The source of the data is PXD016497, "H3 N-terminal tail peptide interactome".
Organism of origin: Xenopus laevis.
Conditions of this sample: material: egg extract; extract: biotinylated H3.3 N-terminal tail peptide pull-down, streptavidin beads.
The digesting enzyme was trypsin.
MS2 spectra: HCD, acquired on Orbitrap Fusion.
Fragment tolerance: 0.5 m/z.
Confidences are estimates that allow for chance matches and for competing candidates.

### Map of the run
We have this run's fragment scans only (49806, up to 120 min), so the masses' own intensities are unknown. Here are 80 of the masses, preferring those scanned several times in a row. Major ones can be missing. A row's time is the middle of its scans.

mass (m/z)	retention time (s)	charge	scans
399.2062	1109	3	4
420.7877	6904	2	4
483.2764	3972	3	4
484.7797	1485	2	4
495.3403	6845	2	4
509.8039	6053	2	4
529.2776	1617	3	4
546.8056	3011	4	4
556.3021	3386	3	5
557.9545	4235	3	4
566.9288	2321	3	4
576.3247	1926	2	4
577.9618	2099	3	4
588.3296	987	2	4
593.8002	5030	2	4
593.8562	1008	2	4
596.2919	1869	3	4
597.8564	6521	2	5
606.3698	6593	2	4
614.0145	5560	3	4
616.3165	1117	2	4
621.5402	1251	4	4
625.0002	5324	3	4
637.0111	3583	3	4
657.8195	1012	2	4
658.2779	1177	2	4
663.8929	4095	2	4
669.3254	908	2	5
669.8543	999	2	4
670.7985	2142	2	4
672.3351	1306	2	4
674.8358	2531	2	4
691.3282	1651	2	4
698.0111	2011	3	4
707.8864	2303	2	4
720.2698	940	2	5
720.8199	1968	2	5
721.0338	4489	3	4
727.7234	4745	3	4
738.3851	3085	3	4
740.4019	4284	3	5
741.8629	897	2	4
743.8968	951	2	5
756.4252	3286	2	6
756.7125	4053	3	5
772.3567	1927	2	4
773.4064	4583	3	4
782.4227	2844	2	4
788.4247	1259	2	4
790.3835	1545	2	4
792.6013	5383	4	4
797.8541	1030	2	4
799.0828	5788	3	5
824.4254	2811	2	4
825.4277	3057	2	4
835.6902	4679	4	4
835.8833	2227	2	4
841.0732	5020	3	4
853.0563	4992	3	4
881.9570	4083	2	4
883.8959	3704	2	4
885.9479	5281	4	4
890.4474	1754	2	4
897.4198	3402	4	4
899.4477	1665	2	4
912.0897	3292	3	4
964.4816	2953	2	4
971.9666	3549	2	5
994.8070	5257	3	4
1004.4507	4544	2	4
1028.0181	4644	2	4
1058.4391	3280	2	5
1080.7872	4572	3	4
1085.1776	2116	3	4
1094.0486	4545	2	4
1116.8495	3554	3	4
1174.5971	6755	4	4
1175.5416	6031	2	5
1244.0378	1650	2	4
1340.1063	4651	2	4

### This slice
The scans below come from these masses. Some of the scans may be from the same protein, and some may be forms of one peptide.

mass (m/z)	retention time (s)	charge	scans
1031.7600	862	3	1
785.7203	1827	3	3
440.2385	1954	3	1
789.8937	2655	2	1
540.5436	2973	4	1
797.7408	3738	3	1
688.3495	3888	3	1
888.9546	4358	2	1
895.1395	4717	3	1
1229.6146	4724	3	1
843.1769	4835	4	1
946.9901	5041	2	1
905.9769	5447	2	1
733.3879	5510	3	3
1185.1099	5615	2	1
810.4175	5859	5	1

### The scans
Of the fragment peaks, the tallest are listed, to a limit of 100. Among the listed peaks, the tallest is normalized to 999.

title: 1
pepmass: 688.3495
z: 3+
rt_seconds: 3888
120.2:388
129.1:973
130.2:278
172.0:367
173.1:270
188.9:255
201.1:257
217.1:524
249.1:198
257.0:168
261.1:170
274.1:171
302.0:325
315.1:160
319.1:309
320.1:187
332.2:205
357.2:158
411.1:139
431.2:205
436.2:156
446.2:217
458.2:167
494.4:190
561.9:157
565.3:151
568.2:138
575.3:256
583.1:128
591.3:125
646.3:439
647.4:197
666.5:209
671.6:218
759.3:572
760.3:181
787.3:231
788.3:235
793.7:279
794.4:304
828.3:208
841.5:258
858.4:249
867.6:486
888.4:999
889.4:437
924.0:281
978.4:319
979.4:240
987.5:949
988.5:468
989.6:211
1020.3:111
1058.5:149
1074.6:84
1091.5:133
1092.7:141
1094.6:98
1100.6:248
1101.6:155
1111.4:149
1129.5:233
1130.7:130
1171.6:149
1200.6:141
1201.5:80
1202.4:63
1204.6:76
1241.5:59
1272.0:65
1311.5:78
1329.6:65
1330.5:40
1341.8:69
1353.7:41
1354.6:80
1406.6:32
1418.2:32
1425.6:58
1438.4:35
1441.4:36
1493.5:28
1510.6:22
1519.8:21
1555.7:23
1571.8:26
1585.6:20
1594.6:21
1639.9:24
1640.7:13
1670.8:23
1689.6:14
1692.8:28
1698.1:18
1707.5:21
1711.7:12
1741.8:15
Suggested sequence: SELFGTSHLIHEFVQYR
Confidence in the match: 0.99
Source protein: Apoptotic protease-activating factor 1 (apaf1.L, Q6GNU6)
Annotated peaks: 120.2 is immonium F | 217.1 is b2 | 302.0 is a3 | 565.3 is y4 | 671.6 is y10^2 | 841.5 is y6 | 858.4 is y14-H2O^2 | 867.6 is y14^2 | 924.0 is y15^2 | 978.4 is y7 | 979.4 is y7 M+1 | 1074.6 is y8-NH3 | 1091.5 is y8 | 1341.8 is y10

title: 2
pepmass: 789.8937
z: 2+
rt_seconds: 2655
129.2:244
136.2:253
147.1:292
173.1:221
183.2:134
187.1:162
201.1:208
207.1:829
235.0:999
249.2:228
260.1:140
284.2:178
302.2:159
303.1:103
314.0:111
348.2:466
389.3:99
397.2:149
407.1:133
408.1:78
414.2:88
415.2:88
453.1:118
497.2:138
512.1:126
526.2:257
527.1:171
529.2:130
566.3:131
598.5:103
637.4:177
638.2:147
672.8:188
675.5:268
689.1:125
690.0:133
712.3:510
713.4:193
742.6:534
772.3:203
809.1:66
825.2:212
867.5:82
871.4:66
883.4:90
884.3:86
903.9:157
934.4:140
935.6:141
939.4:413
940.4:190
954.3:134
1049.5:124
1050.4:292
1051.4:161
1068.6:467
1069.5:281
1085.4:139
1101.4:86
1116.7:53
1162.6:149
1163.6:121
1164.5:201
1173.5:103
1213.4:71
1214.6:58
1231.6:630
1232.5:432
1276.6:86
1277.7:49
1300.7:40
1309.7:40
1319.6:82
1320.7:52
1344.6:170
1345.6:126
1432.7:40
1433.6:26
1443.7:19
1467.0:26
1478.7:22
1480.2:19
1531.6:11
Suggested sequence: SFLYENIGEHEIK
Confidence in the match: 0.99
Source protein: Vitellogenin B1 (vtg b1, Q7SZF6)
Annotated peaks: 136.2 is immonium Y | 147.1 is y1 | 207.1 is a2 | 235.0 is b2 | 260.1 is y2 | 348.2 is b3 | 389.3 is y3 | 526.2 is y4 | 637.4 is y5-H2O | 672.8 is y11^2 | 712.3 is y6 | 713.4 is y6 M+1 | 939.4 is y8 | 940.4 is y8 M+1 | 1050.4 is y9-H2O | 1068.6 is y9 | 1069.5 is y9 M+1 | 1173.5 is b10-NH3 | 1213.4 is y10-H2O | 1214.6 is y10-H2O M+1 | 1231.6 is y10 | 1232.5 is y10 M+1 | 1319.6 is b11 | 1320.7 is b11 M+1 | 1344.6 is y11 | 1345.6 is y11 M+1 | 1432.7 is b12 | 1433.6 is b12 M+1

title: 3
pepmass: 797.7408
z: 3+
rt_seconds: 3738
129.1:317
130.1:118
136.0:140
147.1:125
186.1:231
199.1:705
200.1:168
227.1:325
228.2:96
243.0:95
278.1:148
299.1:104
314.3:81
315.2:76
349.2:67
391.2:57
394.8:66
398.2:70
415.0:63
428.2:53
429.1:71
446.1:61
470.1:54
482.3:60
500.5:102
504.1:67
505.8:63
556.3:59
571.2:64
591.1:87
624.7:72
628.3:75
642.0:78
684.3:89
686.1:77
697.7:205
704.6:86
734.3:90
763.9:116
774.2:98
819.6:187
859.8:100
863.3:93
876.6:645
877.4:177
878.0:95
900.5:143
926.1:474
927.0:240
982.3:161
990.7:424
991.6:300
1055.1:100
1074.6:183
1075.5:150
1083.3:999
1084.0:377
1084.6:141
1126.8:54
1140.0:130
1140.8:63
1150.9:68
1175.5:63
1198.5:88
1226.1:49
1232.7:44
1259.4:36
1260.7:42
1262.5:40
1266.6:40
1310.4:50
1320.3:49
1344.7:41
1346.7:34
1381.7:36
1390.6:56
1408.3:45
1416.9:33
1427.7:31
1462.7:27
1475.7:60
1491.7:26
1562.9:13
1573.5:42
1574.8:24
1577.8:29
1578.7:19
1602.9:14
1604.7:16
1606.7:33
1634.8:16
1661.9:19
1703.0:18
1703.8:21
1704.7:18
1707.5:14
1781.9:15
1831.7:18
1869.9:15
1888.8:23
Suggested sequence: LLGQEVNFNQATRDTIQNAMK
Confidence in the match: 0.99
Source protein: Vitellogenin B1 (vtg b1, Q7SZF6)
Annotated peaks: 129.1 is y1-H2O | 147.1 is y1 | 199.1 is a2 | 227.1 is b2 | 278.1 is y2 | 349.2 is y3 | 446.1 is y4-NH3 | 591.1 is y5 | 624.7 is y11^2 | 697.7 is y18-H2O^3 or y18-NH3^3 | 704.6 is y6 | 819.6 is y14^2 | 876.6 is y15^2 | 926.1 is y16^2 | 990.7 is y17^2 | 1083.3 is y19^2 | 1140.0 is y20^2

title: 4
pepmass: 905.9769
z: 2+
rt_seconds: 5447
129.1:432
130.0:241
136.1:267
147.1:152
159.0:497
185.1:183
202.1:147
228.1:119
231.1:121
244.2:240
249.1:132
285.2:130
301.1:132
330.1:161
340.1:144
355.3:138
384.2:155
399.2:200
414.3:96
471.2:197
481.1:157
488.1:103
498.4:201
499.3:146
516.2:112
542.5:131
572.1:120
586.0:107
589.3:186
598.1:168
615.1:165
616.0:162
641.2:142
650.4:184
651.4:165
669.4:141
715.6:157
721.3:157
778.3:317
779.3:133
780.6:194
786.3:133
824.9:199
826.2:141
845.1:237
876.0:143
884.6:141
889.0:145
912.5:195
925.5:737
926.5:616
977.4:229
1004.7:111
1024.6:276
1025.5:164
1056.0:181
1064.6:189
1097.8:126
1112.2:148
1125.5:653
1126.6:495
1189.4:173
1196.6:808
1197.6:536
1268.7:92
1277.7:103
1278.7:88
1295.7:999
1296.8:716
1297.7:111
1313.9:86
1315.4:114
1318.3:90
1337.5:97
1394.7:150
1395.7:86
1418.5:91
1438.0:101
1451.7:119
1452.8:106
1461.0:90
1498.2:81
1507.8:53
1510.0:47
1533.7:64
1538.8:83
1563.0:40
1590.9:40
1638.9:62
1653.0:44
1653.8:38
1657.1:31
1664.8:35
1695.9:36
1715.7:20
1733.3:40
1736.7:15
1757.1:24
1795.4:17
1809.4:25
Suggested sequence: SANSGVVATVFGATGFLGR
Confidence in the match: 0.99
Source protein: NADH dehydrogenase [ubiquinone] 1 alpha subcomplex subunit 9, mitochondrial (MGC64316, Q7ZXA7)
Annotated peaks: 159.0 is b2 | 399.2 is b5-H2O | 488.1 is a6 | 516.2 is b6 | 650.4 is y6 | 669.4 is b8-NH3 | 721.3 is y7 | 778.3 is y8 | 779.3 is y8 M+1 | 925.5 is y9 | 1024.6 is y10 | 1025.5 is y10 M+1 | 1125.5 is y11 | 1126.6 is y11 M+1 | 1196.6 is y12 | 1197.6 is y12 M+1 | 1277.7 is y13-H2O | 1295.7 is y13 | 1296.8 is y13 M+1 | 1394.7 is y14 | 1395.7 is y14 M+1 | 1451.7 is y15 | 1452.8 is y15 M+1 | 1538.8 is y16 | 1653.0 is y17

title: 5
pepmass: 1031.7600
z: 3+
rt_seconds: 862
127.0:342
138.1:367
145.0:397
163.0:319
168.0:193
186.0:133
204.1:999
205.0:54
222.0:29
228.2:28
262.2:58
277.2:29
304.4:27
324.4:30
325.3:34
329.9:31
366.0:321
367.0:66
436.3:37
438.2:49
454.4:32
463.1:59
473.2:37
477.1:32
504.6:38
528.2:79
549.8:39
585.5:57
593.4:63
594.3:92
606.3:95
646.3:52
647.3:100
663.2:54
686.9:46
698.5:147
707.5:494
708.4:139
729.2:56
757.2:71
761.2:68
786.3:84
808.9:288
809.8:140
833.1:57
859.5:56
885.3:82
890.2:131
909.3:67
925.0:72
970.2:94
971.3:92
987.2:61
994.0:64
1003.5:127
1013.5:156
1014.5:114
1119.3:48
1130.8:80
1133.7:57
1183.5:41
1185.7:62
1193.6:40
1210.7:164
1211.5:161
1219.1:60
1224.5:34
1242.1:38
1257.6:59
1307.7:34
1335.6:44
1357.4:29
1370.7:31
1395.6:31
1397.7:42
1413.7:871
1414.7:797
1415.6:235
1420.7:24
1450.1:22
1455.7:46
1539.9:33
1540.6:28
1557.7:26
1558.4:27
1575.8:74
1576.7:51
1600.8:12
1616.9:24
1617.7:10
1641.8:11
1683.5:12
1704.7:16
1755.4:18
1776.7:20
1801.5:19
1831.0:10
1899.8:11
Suggested sequence: unassigned

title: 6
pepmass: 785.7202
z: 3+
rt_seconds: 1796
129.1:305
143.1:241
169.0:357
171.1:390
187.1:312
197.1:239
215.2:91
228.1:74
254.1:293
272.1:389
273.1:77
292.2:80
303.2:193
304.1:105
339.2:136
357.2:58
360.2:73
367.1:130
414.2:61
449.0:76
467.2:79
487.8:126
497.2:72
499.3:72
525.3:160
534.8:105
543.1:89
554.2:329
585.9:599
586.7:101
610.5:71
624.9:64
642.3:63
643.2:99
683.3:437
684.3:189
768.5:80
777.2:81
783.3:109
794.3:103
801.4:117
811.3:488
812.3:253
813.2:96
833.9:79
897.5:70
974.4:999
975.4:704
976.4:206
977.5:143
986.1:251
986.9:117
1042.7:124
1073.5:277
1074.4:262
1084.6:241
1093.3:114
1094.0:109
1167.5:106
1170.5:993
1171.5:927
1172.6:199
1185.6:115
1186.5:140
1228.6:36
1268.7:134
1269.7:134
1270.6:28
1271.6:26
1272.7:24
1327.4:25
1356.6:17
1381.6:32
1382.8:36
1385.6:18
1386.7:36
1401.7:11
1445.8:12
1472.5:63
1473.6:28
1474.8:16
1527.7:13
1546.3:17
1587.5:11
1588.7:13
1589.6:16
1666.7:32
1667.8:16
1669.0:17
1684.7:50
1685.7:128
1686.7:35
Suggested sequence: VATIGTKPDSNTPVYQESYER
Confidence in the match: 0.99
Source protein: Methylcrotonoyl-CoA carboxylase beta chain, mitochondrial (mccc2.S, A2VD97)
Annotated peaks: 143.1 is a2 | 171.1 is b2 | 254.1 is b3-H2O | 272.1 is b3 | 304.1 is y2 | 357.2 is a4 | 367.1 is b4-H2O | 414.2 is a5 | 467.2 is y3 | 487.8 is y7^2 | 525.3 is b6-H2O | 543.1 is b11^2 or b6 | 554.2 is y4 | 585.9 is y9^2 | 683.3 is y5 | 684.3 is y5 M+1 | 768.5 is b8 | 794.3 is y13^2 or y6-NH3 | 811.3 is y6 | 812.3 is y6 M+1 | 833.9 is y14-H2O^2 | 974.4 is y7 | 975.4 is y7 M+1 | 986.1 is y17^2 | 1042.7 is y18^2 | 1073.5 is y8 | 1084.6 is b11 | 1093.3 is y19^2 | 1167.5 is b12-H2O | 1170.5 is y9 | 1171.5 is y9 M+1 | 1185.6 is b12 | 1381.6 is b14 | 1385.6 is y11 | 1472.5 is y12 | 1473.6 is y12 M+1 | 1666.7 is y14-H2O | 1667.8 is y14-H2O M+1 | 1684.7 is y14

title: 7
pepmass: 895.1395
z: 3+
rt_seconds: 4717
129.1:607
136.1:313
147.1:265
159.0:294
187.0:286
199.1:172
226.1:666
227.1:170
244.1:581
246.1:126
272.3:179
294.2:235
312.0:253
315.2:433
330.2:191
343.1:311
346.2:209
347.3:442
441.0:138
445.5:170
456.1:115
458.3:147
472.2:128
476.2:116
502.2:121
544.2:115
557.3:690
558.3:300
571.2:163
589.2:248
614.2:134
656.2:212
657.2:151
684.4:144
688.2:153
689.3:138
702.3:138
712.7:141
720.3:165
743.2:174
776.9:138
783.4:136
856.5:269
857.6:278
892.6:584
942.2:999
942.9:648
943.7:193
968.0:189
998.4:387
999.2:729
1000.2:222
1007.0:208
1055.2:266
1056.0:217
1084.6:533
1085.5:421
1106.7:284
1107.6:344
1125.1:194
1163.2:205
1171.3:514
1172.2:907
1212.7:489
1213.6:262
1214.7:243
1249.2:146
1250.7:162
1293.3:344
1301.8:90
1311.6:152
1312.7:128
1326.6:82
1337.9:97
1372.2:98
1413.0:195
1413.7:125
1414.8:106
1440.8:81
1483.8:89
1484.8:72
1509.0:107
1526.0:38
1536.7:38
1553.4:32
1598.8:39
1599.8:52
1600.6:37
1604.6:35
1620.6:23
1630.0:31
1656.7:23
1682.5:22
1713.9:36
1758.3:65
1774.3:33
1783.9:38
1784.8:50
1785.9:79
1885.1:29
Suggested sequence: VSGVECLIVANDATVKGGSYYPITVK
Confidence in the match: 0.99
Source protein: Methylcrotonoyl-CoA carboxylase beta chain, mitochondrial (mccc2.S, A2VD97)
Annotated peaks: 129.1 is y1-H2O | 136.1 is immonium Y | 147.1 is y1 | 159.0 is a2 | 187.0 is b2 | 226.1 is b3-H2O | 244.1 is b3 | 246.1 is y2 | 315.2 is a4 | 330.2 is y3-NH3 | 343.1 is b4 | 347.3 is y3 | 472.2 is b5 | 557.3 is y5 | 558.3 is y5 M+1 | 656.2 is y12^2 | 688.2 is b7 | 702.3 is y6-H2O | 720.3 is y6 | 783.4 is b8-H2O | 857.6 is b18^2 | 892.6 is y17^2 | 942.2 is y18^2 | 998.4 is y19^2 | 1055.2 is y20^2 or b21-H2O^2 | 1084.6 is y10 | 1106.7 is y21^2 | 1171.3 is y22^2 | 1212.7 is y11 | 1213.6 is y11 M+1 | 1249.2 is y24^2 | 1311.6 is y12 | 1312.7 is y12 M+1 | 1483.8 is y14 | 1484.8 is y14 M+1 | 1598.8 is y15 | 1599.8 is b16 | 1713.9 is b18 | 1783.9 is y17 | 1784.8 is y17 M+1

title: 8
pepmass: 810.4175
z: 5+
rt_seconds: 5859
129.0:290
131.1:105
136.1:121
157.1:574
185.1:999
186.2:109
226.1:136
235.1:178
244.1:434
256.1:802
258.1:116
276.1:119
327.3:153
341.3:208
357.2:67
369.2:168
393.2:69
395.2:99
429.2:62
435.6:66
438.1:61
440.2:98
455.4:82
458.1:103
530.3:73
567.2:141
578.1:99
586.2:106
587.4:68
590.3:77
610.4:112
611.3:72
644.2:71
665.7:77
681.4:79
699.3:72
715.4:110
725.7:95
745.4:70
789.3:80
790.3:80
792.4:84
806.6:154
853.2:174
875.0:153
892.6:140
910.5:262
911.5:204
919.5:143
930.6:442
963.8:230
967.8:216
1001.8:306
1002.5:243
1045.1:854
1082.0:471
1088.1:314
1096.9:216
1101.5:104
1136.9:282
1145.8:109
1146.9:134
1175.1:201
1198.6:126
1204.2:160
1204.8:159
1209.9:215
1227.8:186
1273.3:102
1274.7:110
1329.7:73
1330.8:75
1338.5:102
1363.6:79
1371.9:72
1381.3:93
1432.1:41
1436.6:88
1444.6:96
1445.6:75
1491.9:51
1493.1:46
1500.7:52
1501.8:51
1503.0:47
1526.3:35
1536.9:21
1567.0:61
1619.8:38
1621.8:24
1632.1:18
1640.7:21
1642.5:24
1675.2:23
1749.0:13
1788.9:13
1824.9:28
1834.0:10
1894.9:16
Suggested sequence: LAALASDFQEDVLQEKVEEIAEQEHFLLHQETLPK
Confidence in the match: 0.99
Source protein: Nuclear pore complex protein Nup133 (XELAEV_18018579mg, A0A974DD84)
Annotated peaks: 129.0 is y1-H2O | 157.1 is a2 | 185.1 is b2 | 226.1 is y2-H2O | 244.1 is y2 | 256.1 is b3 | 341.3 is a4 | 357.2 is y3 | 369.2 is b4 | 395.2 is b8^2 | 440.2 is b5 | 458.1 is y4 | 715.4 is y6 | 789.3 is b8 | 875.0 is y14^2 | 892.6 is y22^3 | 910.5 is y15^2 | 930.6 is y23^3 | 1001.8 is y25^3 | 1145.8 is y19^2 | 1209.9 is y20^2 | 1338.5 is y22^2 | 1444.6 is y24^2 | 1491.9 is y12 | 1493.1 is y12 M+1 | 1619.8 is y13 | 1749.0 is y14

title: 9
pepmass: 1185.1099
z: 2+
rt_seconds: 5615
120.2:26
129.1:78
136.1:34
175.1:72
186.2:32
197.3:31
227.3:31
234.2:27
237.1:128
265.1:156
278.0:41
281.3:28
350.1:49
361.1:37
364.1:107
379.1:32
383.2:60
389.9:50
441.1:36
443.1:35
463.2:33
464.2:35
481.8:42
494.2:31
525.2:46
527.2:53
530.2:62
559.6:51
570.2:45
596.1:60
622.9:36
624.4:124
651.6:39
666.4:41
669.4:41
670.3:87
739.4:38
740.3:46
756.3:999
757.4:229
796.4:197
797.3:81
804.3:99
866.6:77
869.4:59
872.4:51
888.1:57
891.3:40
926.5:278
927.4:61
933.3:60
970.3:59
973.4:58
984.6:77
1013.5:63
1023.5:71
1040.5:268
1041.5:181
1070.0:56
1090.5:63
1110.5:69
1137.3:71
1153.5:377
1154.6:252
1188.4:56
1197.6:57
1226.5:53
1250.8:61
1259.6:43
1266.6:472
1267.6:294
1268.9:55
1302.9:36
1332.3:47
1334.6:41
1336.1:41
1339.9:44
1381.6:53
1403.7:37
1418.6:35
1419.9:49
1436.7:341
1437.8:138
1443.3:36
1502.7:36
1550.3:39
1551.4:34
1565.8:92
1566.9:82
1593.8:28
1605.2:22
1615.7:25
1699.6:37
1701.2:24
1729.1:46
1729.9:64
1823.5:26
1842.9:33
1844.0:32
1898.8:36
Suggested sequence: TYVYNYEGIILNGIPENGLAR
Confidence in the match: 0.99
Source protein: Vitellogenin B1 (vtg b1, Q7SZF6)
Annotated peaks: 136.1 is immonium Y | 175.1 is y1 | 237.1 is a2 | 265.1 is b2 | 364.1 is b3 | 527.2 is b4 | 530.2 is y5 | 739.4 is y7-NH3 | 756.3 is y7 | 757.4 is y7 M+1 | 804.3 is b6 | 869.4 is y8 | 926.5 is y9 | 927.4 is y9 M+1 | 933.3 is b7 | 973.4 is b8-NH3 | 1023.5 is y10-NH3 | 1040.5 is y10 | 1041.5 is y10 M+1 | 1153.5 is y11 | 1154.6 is y11 M+1 | 1266.6 is y12 | 1267.6 is y12 M+1 | 1436.7 is y14 | 1437.8 is y14 M+1 | 1565.8 is y15 | 1566.9 is y15 M+1 | 1842.9 is y17 | 1844.0 is y17 M+1

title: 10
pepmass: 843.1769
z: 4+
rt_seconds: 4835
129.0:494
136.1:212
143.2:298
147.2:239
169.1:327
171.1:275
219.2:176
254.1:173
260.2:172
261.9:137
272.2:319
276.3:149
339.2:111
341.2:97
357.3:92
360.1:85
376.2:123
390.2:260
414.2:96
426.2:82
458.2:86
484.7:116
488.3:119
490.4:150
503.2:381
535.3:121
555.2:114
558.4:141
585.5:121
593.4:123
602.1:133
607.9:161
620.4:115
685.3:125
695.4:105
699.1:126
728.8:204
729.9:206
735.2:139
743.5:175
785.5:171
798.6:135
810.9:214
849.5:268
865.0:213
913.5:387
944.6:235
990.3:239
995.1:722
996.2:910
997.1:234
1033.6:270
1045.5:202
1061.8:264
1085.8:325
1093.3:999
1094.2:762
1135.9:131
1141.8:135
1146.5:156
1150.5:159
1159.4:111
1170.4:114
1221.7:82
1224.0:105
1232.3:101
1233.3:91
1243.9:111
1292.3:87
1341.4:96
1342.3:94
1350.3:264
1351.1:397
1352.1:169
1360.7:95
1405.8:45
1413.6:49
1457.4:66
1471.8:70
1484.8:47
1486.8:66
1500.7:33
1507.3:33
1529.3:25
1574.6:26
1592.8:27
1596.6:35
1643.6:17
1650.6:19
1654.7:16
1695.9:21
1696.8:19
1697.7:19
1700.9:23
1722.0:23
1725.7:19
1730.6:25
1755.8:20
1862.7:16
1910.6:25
Relative to scan 6, this peptide measures about 1014.54 Da heavier. Recurring here: that scan's b2 and b3. Shifted by that mass, divided by the ion's charge: scan 6's y7^2 to 995.1 (y16^2 here), y9^2 to 1093.3 (y18^2 here).
Suggested sequence: VATIGTKPDSNTPVYQESYERMEALVTELK
Confidence in the match: 0.90
Source protein: Methylcrotonoyl-CoA carboxylase beta chain, mitochondrial (mccc2.S, A2VD97)
Annotated peaks: 129.0 is y1-H2O | 136.1 is immonium Y | 143.2 is a2 | 147.2 is y1 | 171.1 is b2 | 254.1 is b3-H2O | 260.2 is y2 | 272.2 is b3 | 357.3 is a4 | 414.2 is a5 | 490.4 is y4 | 593.4 is b12^2 | 849.5 is y14^2 | 913.5 is y15^2 | 995.1 is y16^2 | 996.2 is y26^3 | 1033.6 is y9 | 1093.3 is y18^2 | 1341.4 is y23-H2O^2 | 1350.3 is y23^2

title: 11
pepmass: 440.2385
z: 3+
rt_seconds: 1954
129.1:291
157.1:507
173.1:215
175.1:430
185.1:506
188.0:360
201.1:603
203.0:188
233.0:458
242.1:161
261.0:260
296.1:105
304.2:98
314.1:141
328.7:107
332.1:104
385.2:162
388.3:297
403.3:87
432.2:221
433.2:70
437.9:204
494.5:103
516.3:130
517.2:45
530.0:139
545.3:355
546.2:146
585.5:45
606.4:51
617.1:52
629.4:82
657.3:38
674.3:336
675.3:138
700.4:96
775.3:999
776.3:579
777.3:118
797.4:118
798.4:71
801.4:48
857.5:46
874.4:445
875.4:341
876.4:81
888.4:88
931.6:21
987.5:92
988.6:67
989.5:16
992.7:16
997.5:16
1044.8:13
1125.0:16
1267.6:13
Suggested sequence: MEALVTELKER
Confidence in the match: 0.99
Source protein: Methylcrotonoyl-CoA carboxylase beta chain, mitochondrial (mccc2.S, A2VD97)
Annotated peaks: 157.1 is y1-H2O | 175.1 is y1 | 233.0 is a2 | 261.0 is b2 | 304.2 is y2 or a3 | 314.1 is b6-H2O^2 or b3-H2O | 328.7 is y5-H2O^2 | 332.1 is b3 | 388.3 is y6^2 | 432.2 is y3 | 433.2 is y3 M+1 | 437.9 is y7^2 | 494.5 is y8^2 | 530.0 is y9^2 | 545.3 is y4 | 546.2 is y4 M+1 | 657.3 is y5-NH3 | 674.3 is y5 | 675.3 is y5 M+1 | 775.3 is y6 | 776.3 is y6 M+1 | 857.5 is y7-NH3 | 874.4 is y7 | 987.5 is y8 | 988.6 is y8 M+1 | 997.5 is b9-H2O

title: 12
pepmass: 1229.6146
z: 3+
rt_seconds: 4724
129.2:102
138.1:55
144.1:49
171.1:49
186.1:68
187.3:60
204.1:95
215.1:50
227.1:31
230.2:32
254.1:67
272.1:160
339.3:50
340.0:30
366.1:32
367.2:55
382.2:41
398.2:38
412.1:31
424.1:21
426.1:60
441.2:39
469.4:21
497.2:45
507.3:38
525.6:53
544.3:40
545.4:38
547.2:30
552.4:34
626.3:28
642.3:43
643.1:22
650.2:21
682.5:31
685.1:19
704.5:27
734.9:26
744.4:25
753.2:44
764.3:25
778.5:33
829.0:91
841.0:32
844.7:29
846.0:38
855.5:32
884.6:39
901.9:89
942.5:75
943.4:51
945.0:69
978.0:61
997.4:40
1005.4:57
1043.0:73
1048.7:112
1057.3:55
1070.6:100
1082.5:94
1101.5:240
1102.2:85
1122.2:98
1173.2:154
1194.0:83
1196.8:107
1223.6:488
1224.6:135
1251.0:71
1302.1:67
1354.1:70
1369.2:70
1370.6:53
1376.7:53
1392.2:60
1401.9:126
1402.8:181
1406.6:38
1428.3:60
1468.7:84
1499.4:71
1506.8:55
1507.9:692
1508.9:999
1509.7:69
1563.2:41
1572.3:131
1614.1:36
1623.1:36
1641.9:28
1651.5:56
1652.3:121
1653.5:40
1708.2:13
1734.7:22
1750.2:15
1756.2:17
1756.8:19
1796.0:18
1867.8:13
Suggested sequence: VATIGTKPDSNTPVYQESYERM(diox)EALVTELKER
Confidence in the match: 0.35
Source protein: Methylcrotonoyl-CoA carboxylase beta chain, mitochondrial (mccc2.S, A2VD97), if the peptide is right
Annotated peaks: 171.1 is b2 | 254.1 is b3-H2O | 272.1 is b3 | 367.2 is b4-H2O | 901.9 is b17^2 | 945.0 is b18^2 | 1101.5 is y28^3 | 1173.2 is y30^3 | 1194.0 is y19-H2O^2 | 1196.8 is y31^3 | 1223.6 is parent-H2O^3 | 1302.1 is y21^2 | 1402.8 is y23^2 | 1506.8 is y12 | 1508.9 is y25^2 | 1652.3 is y28^2

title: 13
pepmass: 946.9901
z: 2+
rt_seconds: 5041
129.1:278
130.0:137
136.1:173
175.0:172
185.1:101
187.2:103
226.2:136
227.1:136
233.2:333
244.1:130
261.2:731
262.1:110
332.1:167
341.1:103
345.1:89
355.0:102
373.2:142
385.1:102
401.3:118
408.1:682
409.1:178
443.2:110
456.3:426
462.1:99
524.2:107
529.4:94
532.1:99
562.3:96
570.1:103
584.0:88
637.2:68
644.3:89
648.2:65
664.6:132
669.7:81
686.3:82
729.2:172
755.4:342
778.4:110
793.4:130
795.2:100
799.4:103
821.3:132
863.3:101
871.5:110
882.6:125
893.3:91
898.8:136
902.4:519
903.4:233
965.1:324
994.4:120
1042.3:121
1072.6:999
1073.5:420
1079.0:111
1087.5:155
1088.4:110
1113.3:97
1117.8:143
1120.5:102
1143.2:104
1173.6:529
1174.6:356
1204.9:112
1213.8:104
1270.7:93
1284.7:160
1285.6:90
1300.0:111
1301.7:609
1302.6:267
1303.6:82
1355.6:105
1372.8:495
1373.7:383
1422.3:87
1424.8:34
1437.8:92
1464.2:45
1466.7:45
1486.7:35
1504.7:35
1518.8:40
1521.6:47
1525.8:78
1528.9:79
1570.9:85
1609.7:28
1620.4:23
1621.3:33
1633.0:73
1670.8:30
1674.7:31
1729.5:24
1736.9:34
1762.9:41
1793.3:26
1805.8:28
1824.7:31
Suggested sequence: MEFIAQTGIFGNQPALR
Confidence in the match: 0.99
Source protein: Vitellogenin B1 (vtg b1, Q7SZF6)
Annotated peaks: 175.0 is y1 | 233.2 is a2 | 261.2 is b2 | 341.1 is y3-H2O | 408.1 is b3 | 409.1 is b3 M+1 | 456.3 is y4 | 755.4 is y7 | 793.4 is a7 | 821.3 is b7 | 902.4 is y8 | 903.4 is y8 M+1 | 1072.6 is y10 | 1073.5 is y10 M+1 | 1120.5 is b10-H2O | 1173.6 is y11 | 1174.6 is y11 M+1 | 1301.7 is y12 | 1302.6 is y12 M+1 | 1355.6 is y13-NH3 | 1372.8 is y13 | 1373.7 is y13 M+1 | 1437.8 is b13 | 1633.0 is y15

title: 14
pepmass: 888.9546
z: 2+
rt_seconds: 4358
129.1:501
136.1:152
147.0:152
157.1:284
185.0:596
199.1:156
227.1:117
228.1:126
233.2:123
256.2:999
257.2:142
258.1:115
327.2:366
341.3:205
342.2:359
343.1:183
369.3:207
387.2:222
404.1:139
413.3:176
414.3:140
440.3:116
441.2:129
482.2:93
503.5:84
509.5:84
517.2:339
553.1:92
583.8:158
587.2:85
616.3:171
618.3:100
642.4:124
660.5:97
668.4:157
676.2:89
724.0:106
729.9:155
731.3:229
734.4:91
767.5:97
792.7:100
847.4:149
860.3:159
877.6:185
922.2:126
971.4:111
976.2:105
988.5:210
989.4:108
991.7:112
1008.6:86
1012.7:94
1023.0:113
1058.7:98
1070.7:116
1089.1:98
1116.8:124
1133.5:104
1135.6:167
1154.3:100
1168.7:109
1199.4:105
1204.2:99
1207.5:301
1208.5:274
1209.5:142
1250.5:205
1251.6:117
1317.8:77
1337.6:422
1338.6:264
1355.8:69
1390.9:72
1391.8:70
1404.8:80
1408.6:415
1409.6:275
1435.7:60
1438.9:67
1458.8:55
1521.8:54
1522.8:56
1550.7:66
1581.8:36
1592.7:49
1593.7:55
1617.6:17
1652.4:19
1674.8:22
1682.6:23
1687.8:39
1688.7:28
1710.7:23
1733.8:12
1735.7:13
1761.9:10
Against scan 8, the neutral mass is about 2271.16 Da lighter. Recurring here: that scan's b2, b3, b4 and b5.
Suggested sequence: LAALASDFQEDVLQEK
Confidence in the match: 0.99
Source protein: Nuclear pore complex protein Nup133 (XELAEV_18018579mg, A0A974DD84)
Annotated peaks: 129.1 is y1-H2O | 147.0 is y1 | 157.1 is a2 | 185.0 is b2 | 228.1 is a3 | 256.2 is b3 | 369.3 is b4 | 387.2 is y3-NH3 | 404.1 is y3 | 440.3 is b5 | 517.2 is y4 | 616.3 is y5 | 642.4 is b7 | 731.3 is y6 | 860.3 is y7 | 971.4 is y8-NH3 | 988.5 is y8 | 989.4 is y8 M+1 | 1133.5 is a11 | 1135.6 is y9 | 1250.5 is y10 | 1251.6 is y10 M+1 | 1337.6 is y11 | 1338.6 is y11 M+1 | 1408.6 is y12 | 1409.6 is y12 M+1 | 1521.8 is y13 | 1522.8 is y13 M+1 | 1592.7 is y14 | 1593.7 is y14 M+1

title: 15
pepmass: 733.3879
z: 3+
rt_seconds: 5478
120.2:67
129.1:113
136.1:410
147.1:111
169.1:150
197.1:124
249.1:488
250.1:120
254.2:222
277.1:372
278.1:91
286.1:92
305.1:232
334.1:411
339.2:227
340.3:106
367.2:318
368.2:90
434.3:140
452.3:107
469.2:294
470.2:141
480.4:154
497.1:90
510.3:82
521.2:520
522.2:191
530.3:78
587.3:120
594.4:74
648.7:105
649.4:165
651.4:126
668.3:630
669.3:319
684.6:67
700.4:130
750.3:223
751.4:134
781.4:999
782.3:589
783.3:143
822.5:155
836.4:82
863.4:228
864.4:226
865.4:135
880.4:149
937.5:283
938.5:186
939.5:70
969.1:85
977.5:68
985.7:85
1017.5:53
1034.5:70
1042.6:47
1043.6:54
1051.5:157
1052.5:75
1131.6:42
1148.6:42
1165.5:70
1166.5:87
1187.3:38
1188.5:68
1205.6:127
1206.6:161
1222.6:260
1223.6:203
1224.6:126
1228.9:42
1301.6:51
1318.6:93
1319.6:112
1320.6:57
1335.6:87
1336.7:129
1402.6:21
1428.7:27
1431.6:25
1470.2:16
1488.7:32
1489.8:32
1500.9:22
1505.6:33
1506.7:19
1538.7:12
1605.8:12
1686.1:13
Suggested sequence: IYGYPVGIIGNNGVLFSESAK
Confidence in the match: 0.99
Source protein: a variant or close relative of Methylcrotonoyl-CoA carboxylase beta chain, mitochondrial (mccc2.S, A2VD97)
Annotated peaks: 120.2 is immonium F | 129.1 is y1-H2O | 136.1 is immonium Y | 147.1 is y1 | 249.1 is a2 | 277.1 is b2 | 305.1 is y3 | 334.1 is b3 | 434.3 is y4 | 469.2 is a4 or y9^2 | 497.1 is b4 | 521.2 is y5 | 522.2 is y5 M+1 | 594.4 is b5 | 668.3 is y6 | 669.3 is y6 M+1 | 700.4 is b14-H2O^2 | 750.3 is b7 | 751.4 is b7 M+1 | 781.4 is y7 | 782.3 is y7 M+1 | 863.4 is b8 or y8-NH3 | 880.4 is y8 | 937.5 is y9 | 938.5 is y9 M+1 | 1017.5 is b20-H2O^2 | 1051.5 is y10 | 1052.5 is y10 M+1 | 1165.5 is y11 | 1205.6 is y12-NH3 | 1222.6 is y12 | 1223.6 is y12 M+1 | 1301.6 is b13-NH3 | 1318.6 is b13 | 1335.6 is y13 | 1431.6 is y14-NH3 | 1488.7 is y15-NH3 | 1489.8 is y15-NH3 M+1

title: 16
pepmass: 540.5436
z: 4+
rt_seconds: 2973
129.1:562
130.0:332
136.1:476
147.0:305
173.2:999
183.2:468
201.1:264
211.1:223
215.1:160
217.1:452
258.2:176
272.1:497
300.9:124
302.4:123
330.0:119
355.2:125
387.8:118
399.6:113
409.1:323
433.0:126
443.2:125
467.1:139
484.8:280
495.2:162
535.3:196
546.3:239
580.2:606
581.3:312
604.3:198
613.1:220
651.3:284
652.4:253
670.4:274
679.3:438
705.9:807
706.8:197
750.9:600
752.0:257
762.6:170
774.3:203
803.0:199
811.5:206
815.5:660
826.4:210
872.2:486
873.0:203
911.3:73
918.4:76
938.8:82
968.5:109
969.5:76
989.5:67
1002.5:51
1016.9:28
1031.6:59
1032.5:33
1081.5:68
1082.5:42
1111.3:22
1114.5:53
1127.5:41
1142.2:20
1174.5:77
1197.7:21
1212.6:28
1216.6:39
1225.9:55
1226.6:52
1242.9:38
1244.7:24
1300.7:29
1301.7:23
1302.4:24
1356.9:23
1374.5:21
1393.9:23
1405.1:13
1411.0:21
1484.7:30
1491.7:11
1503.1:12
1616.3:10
Suggested sequence: SLSELESLRLPQDSSEKIK
Confidence in the match: 0.99
Source protein: Oxysterol-binding protein (osbp.L, A0A8J0T1K1)
Annotated peaks: 129.1 is y1-H2O | 147.0 is y1 | 173.2 is a2 | 183.2 is b2-H2O | 201.1 is b2 | 604.3 is y5 | 613.1 is b11^2 | 651.3 is y11^2 | 750.9 is y13^2 | 815.5 is y14^2 | 872.2 is y15^2 | 1031.6 is y9 | 1032.5 is y9 M+1 | 1127.5 is y10-NH3 | 1225.9 is b11 | 1300.7 is y11 | 1301.7 is y11 M+1

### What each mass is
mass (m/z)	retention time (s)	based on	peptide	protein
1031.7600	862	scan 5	unknown	-
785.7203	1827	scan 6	VATIGTKPDSNTPVYQESYER	mccc2.S
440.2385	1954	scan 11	MEALVTELKER	mccc2.S
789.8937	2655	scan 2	SFLYENIGEHEIK	vtg b1
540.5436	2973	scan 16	SLSELESLRLPQDSSEKIK	osbp.L
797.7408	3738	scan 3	LLGQEVNFNQATRDTIQNAMK	vtg b1
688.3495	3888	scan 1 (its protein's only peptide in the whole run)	SELFGTSHLIHEFVQYR	apaf1.L (rests on one peptide)
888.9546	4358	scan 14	LAALASDFQEDVLQEK	Nuclear pore complex protein Nup133 (A0A974DD84)
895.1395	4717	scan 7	VSGVECLIVANDATVKGGSYYPITVK	mccc2.S
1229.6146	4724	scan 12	VATIGTKPDSNTPVYQESYERM(diox)EALVTELKER (only a guess)	mccc2.S, if the peptide is right
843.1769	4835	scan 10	VATIGTKPDSNTPVYQESYERMEALVTELK	mccc2.S
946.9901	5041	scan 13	MEFIAQTGIFGNQPALR	vtg b1
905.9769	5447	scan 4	SANSGVVATVFGATGFLGR	NADH dehydrogenase [ubiquinone] 1 alpha subcomplex subunit 9, mitochondrial (Q7ZXA7)
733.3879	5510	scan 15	IYGYPVGIIGNNGVLFSESAK	a variant or close relative of mccc2.S
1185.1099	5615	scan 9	TYVYNYEGIILNGIPENGLAR	vtg b1
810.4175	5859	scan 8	LAALASDFQEDVLQEKVEEIAEQEHFLLHQETLPK	Nuclear pore complex protein Nup133 (A0A974DD84)

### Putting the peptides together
- Scans 2, 3, 9 and 13: 4 peptides of Vitellogenin B1 (vtg b1, Q7SZF6). These scans cover residues 29-49, 735-755, 1014-1026 and 1420-1436 of its 1817 residues.
- Scans 6, 7, 10, 11 and 15: 5 peptides of Methylcrotonoyl-CoA carboxylase beta chain, mitochondrial (mccc2.S, A2VD97) or of its close relatives. Scan 12 may belong here too.
- Scans 8 and 14: 2 peptides of Nuclear pore complex protein Nup133 (XELAEV_18018579mg, A0A974DD84). These scans cover residues 960-994 of its 1140 residues.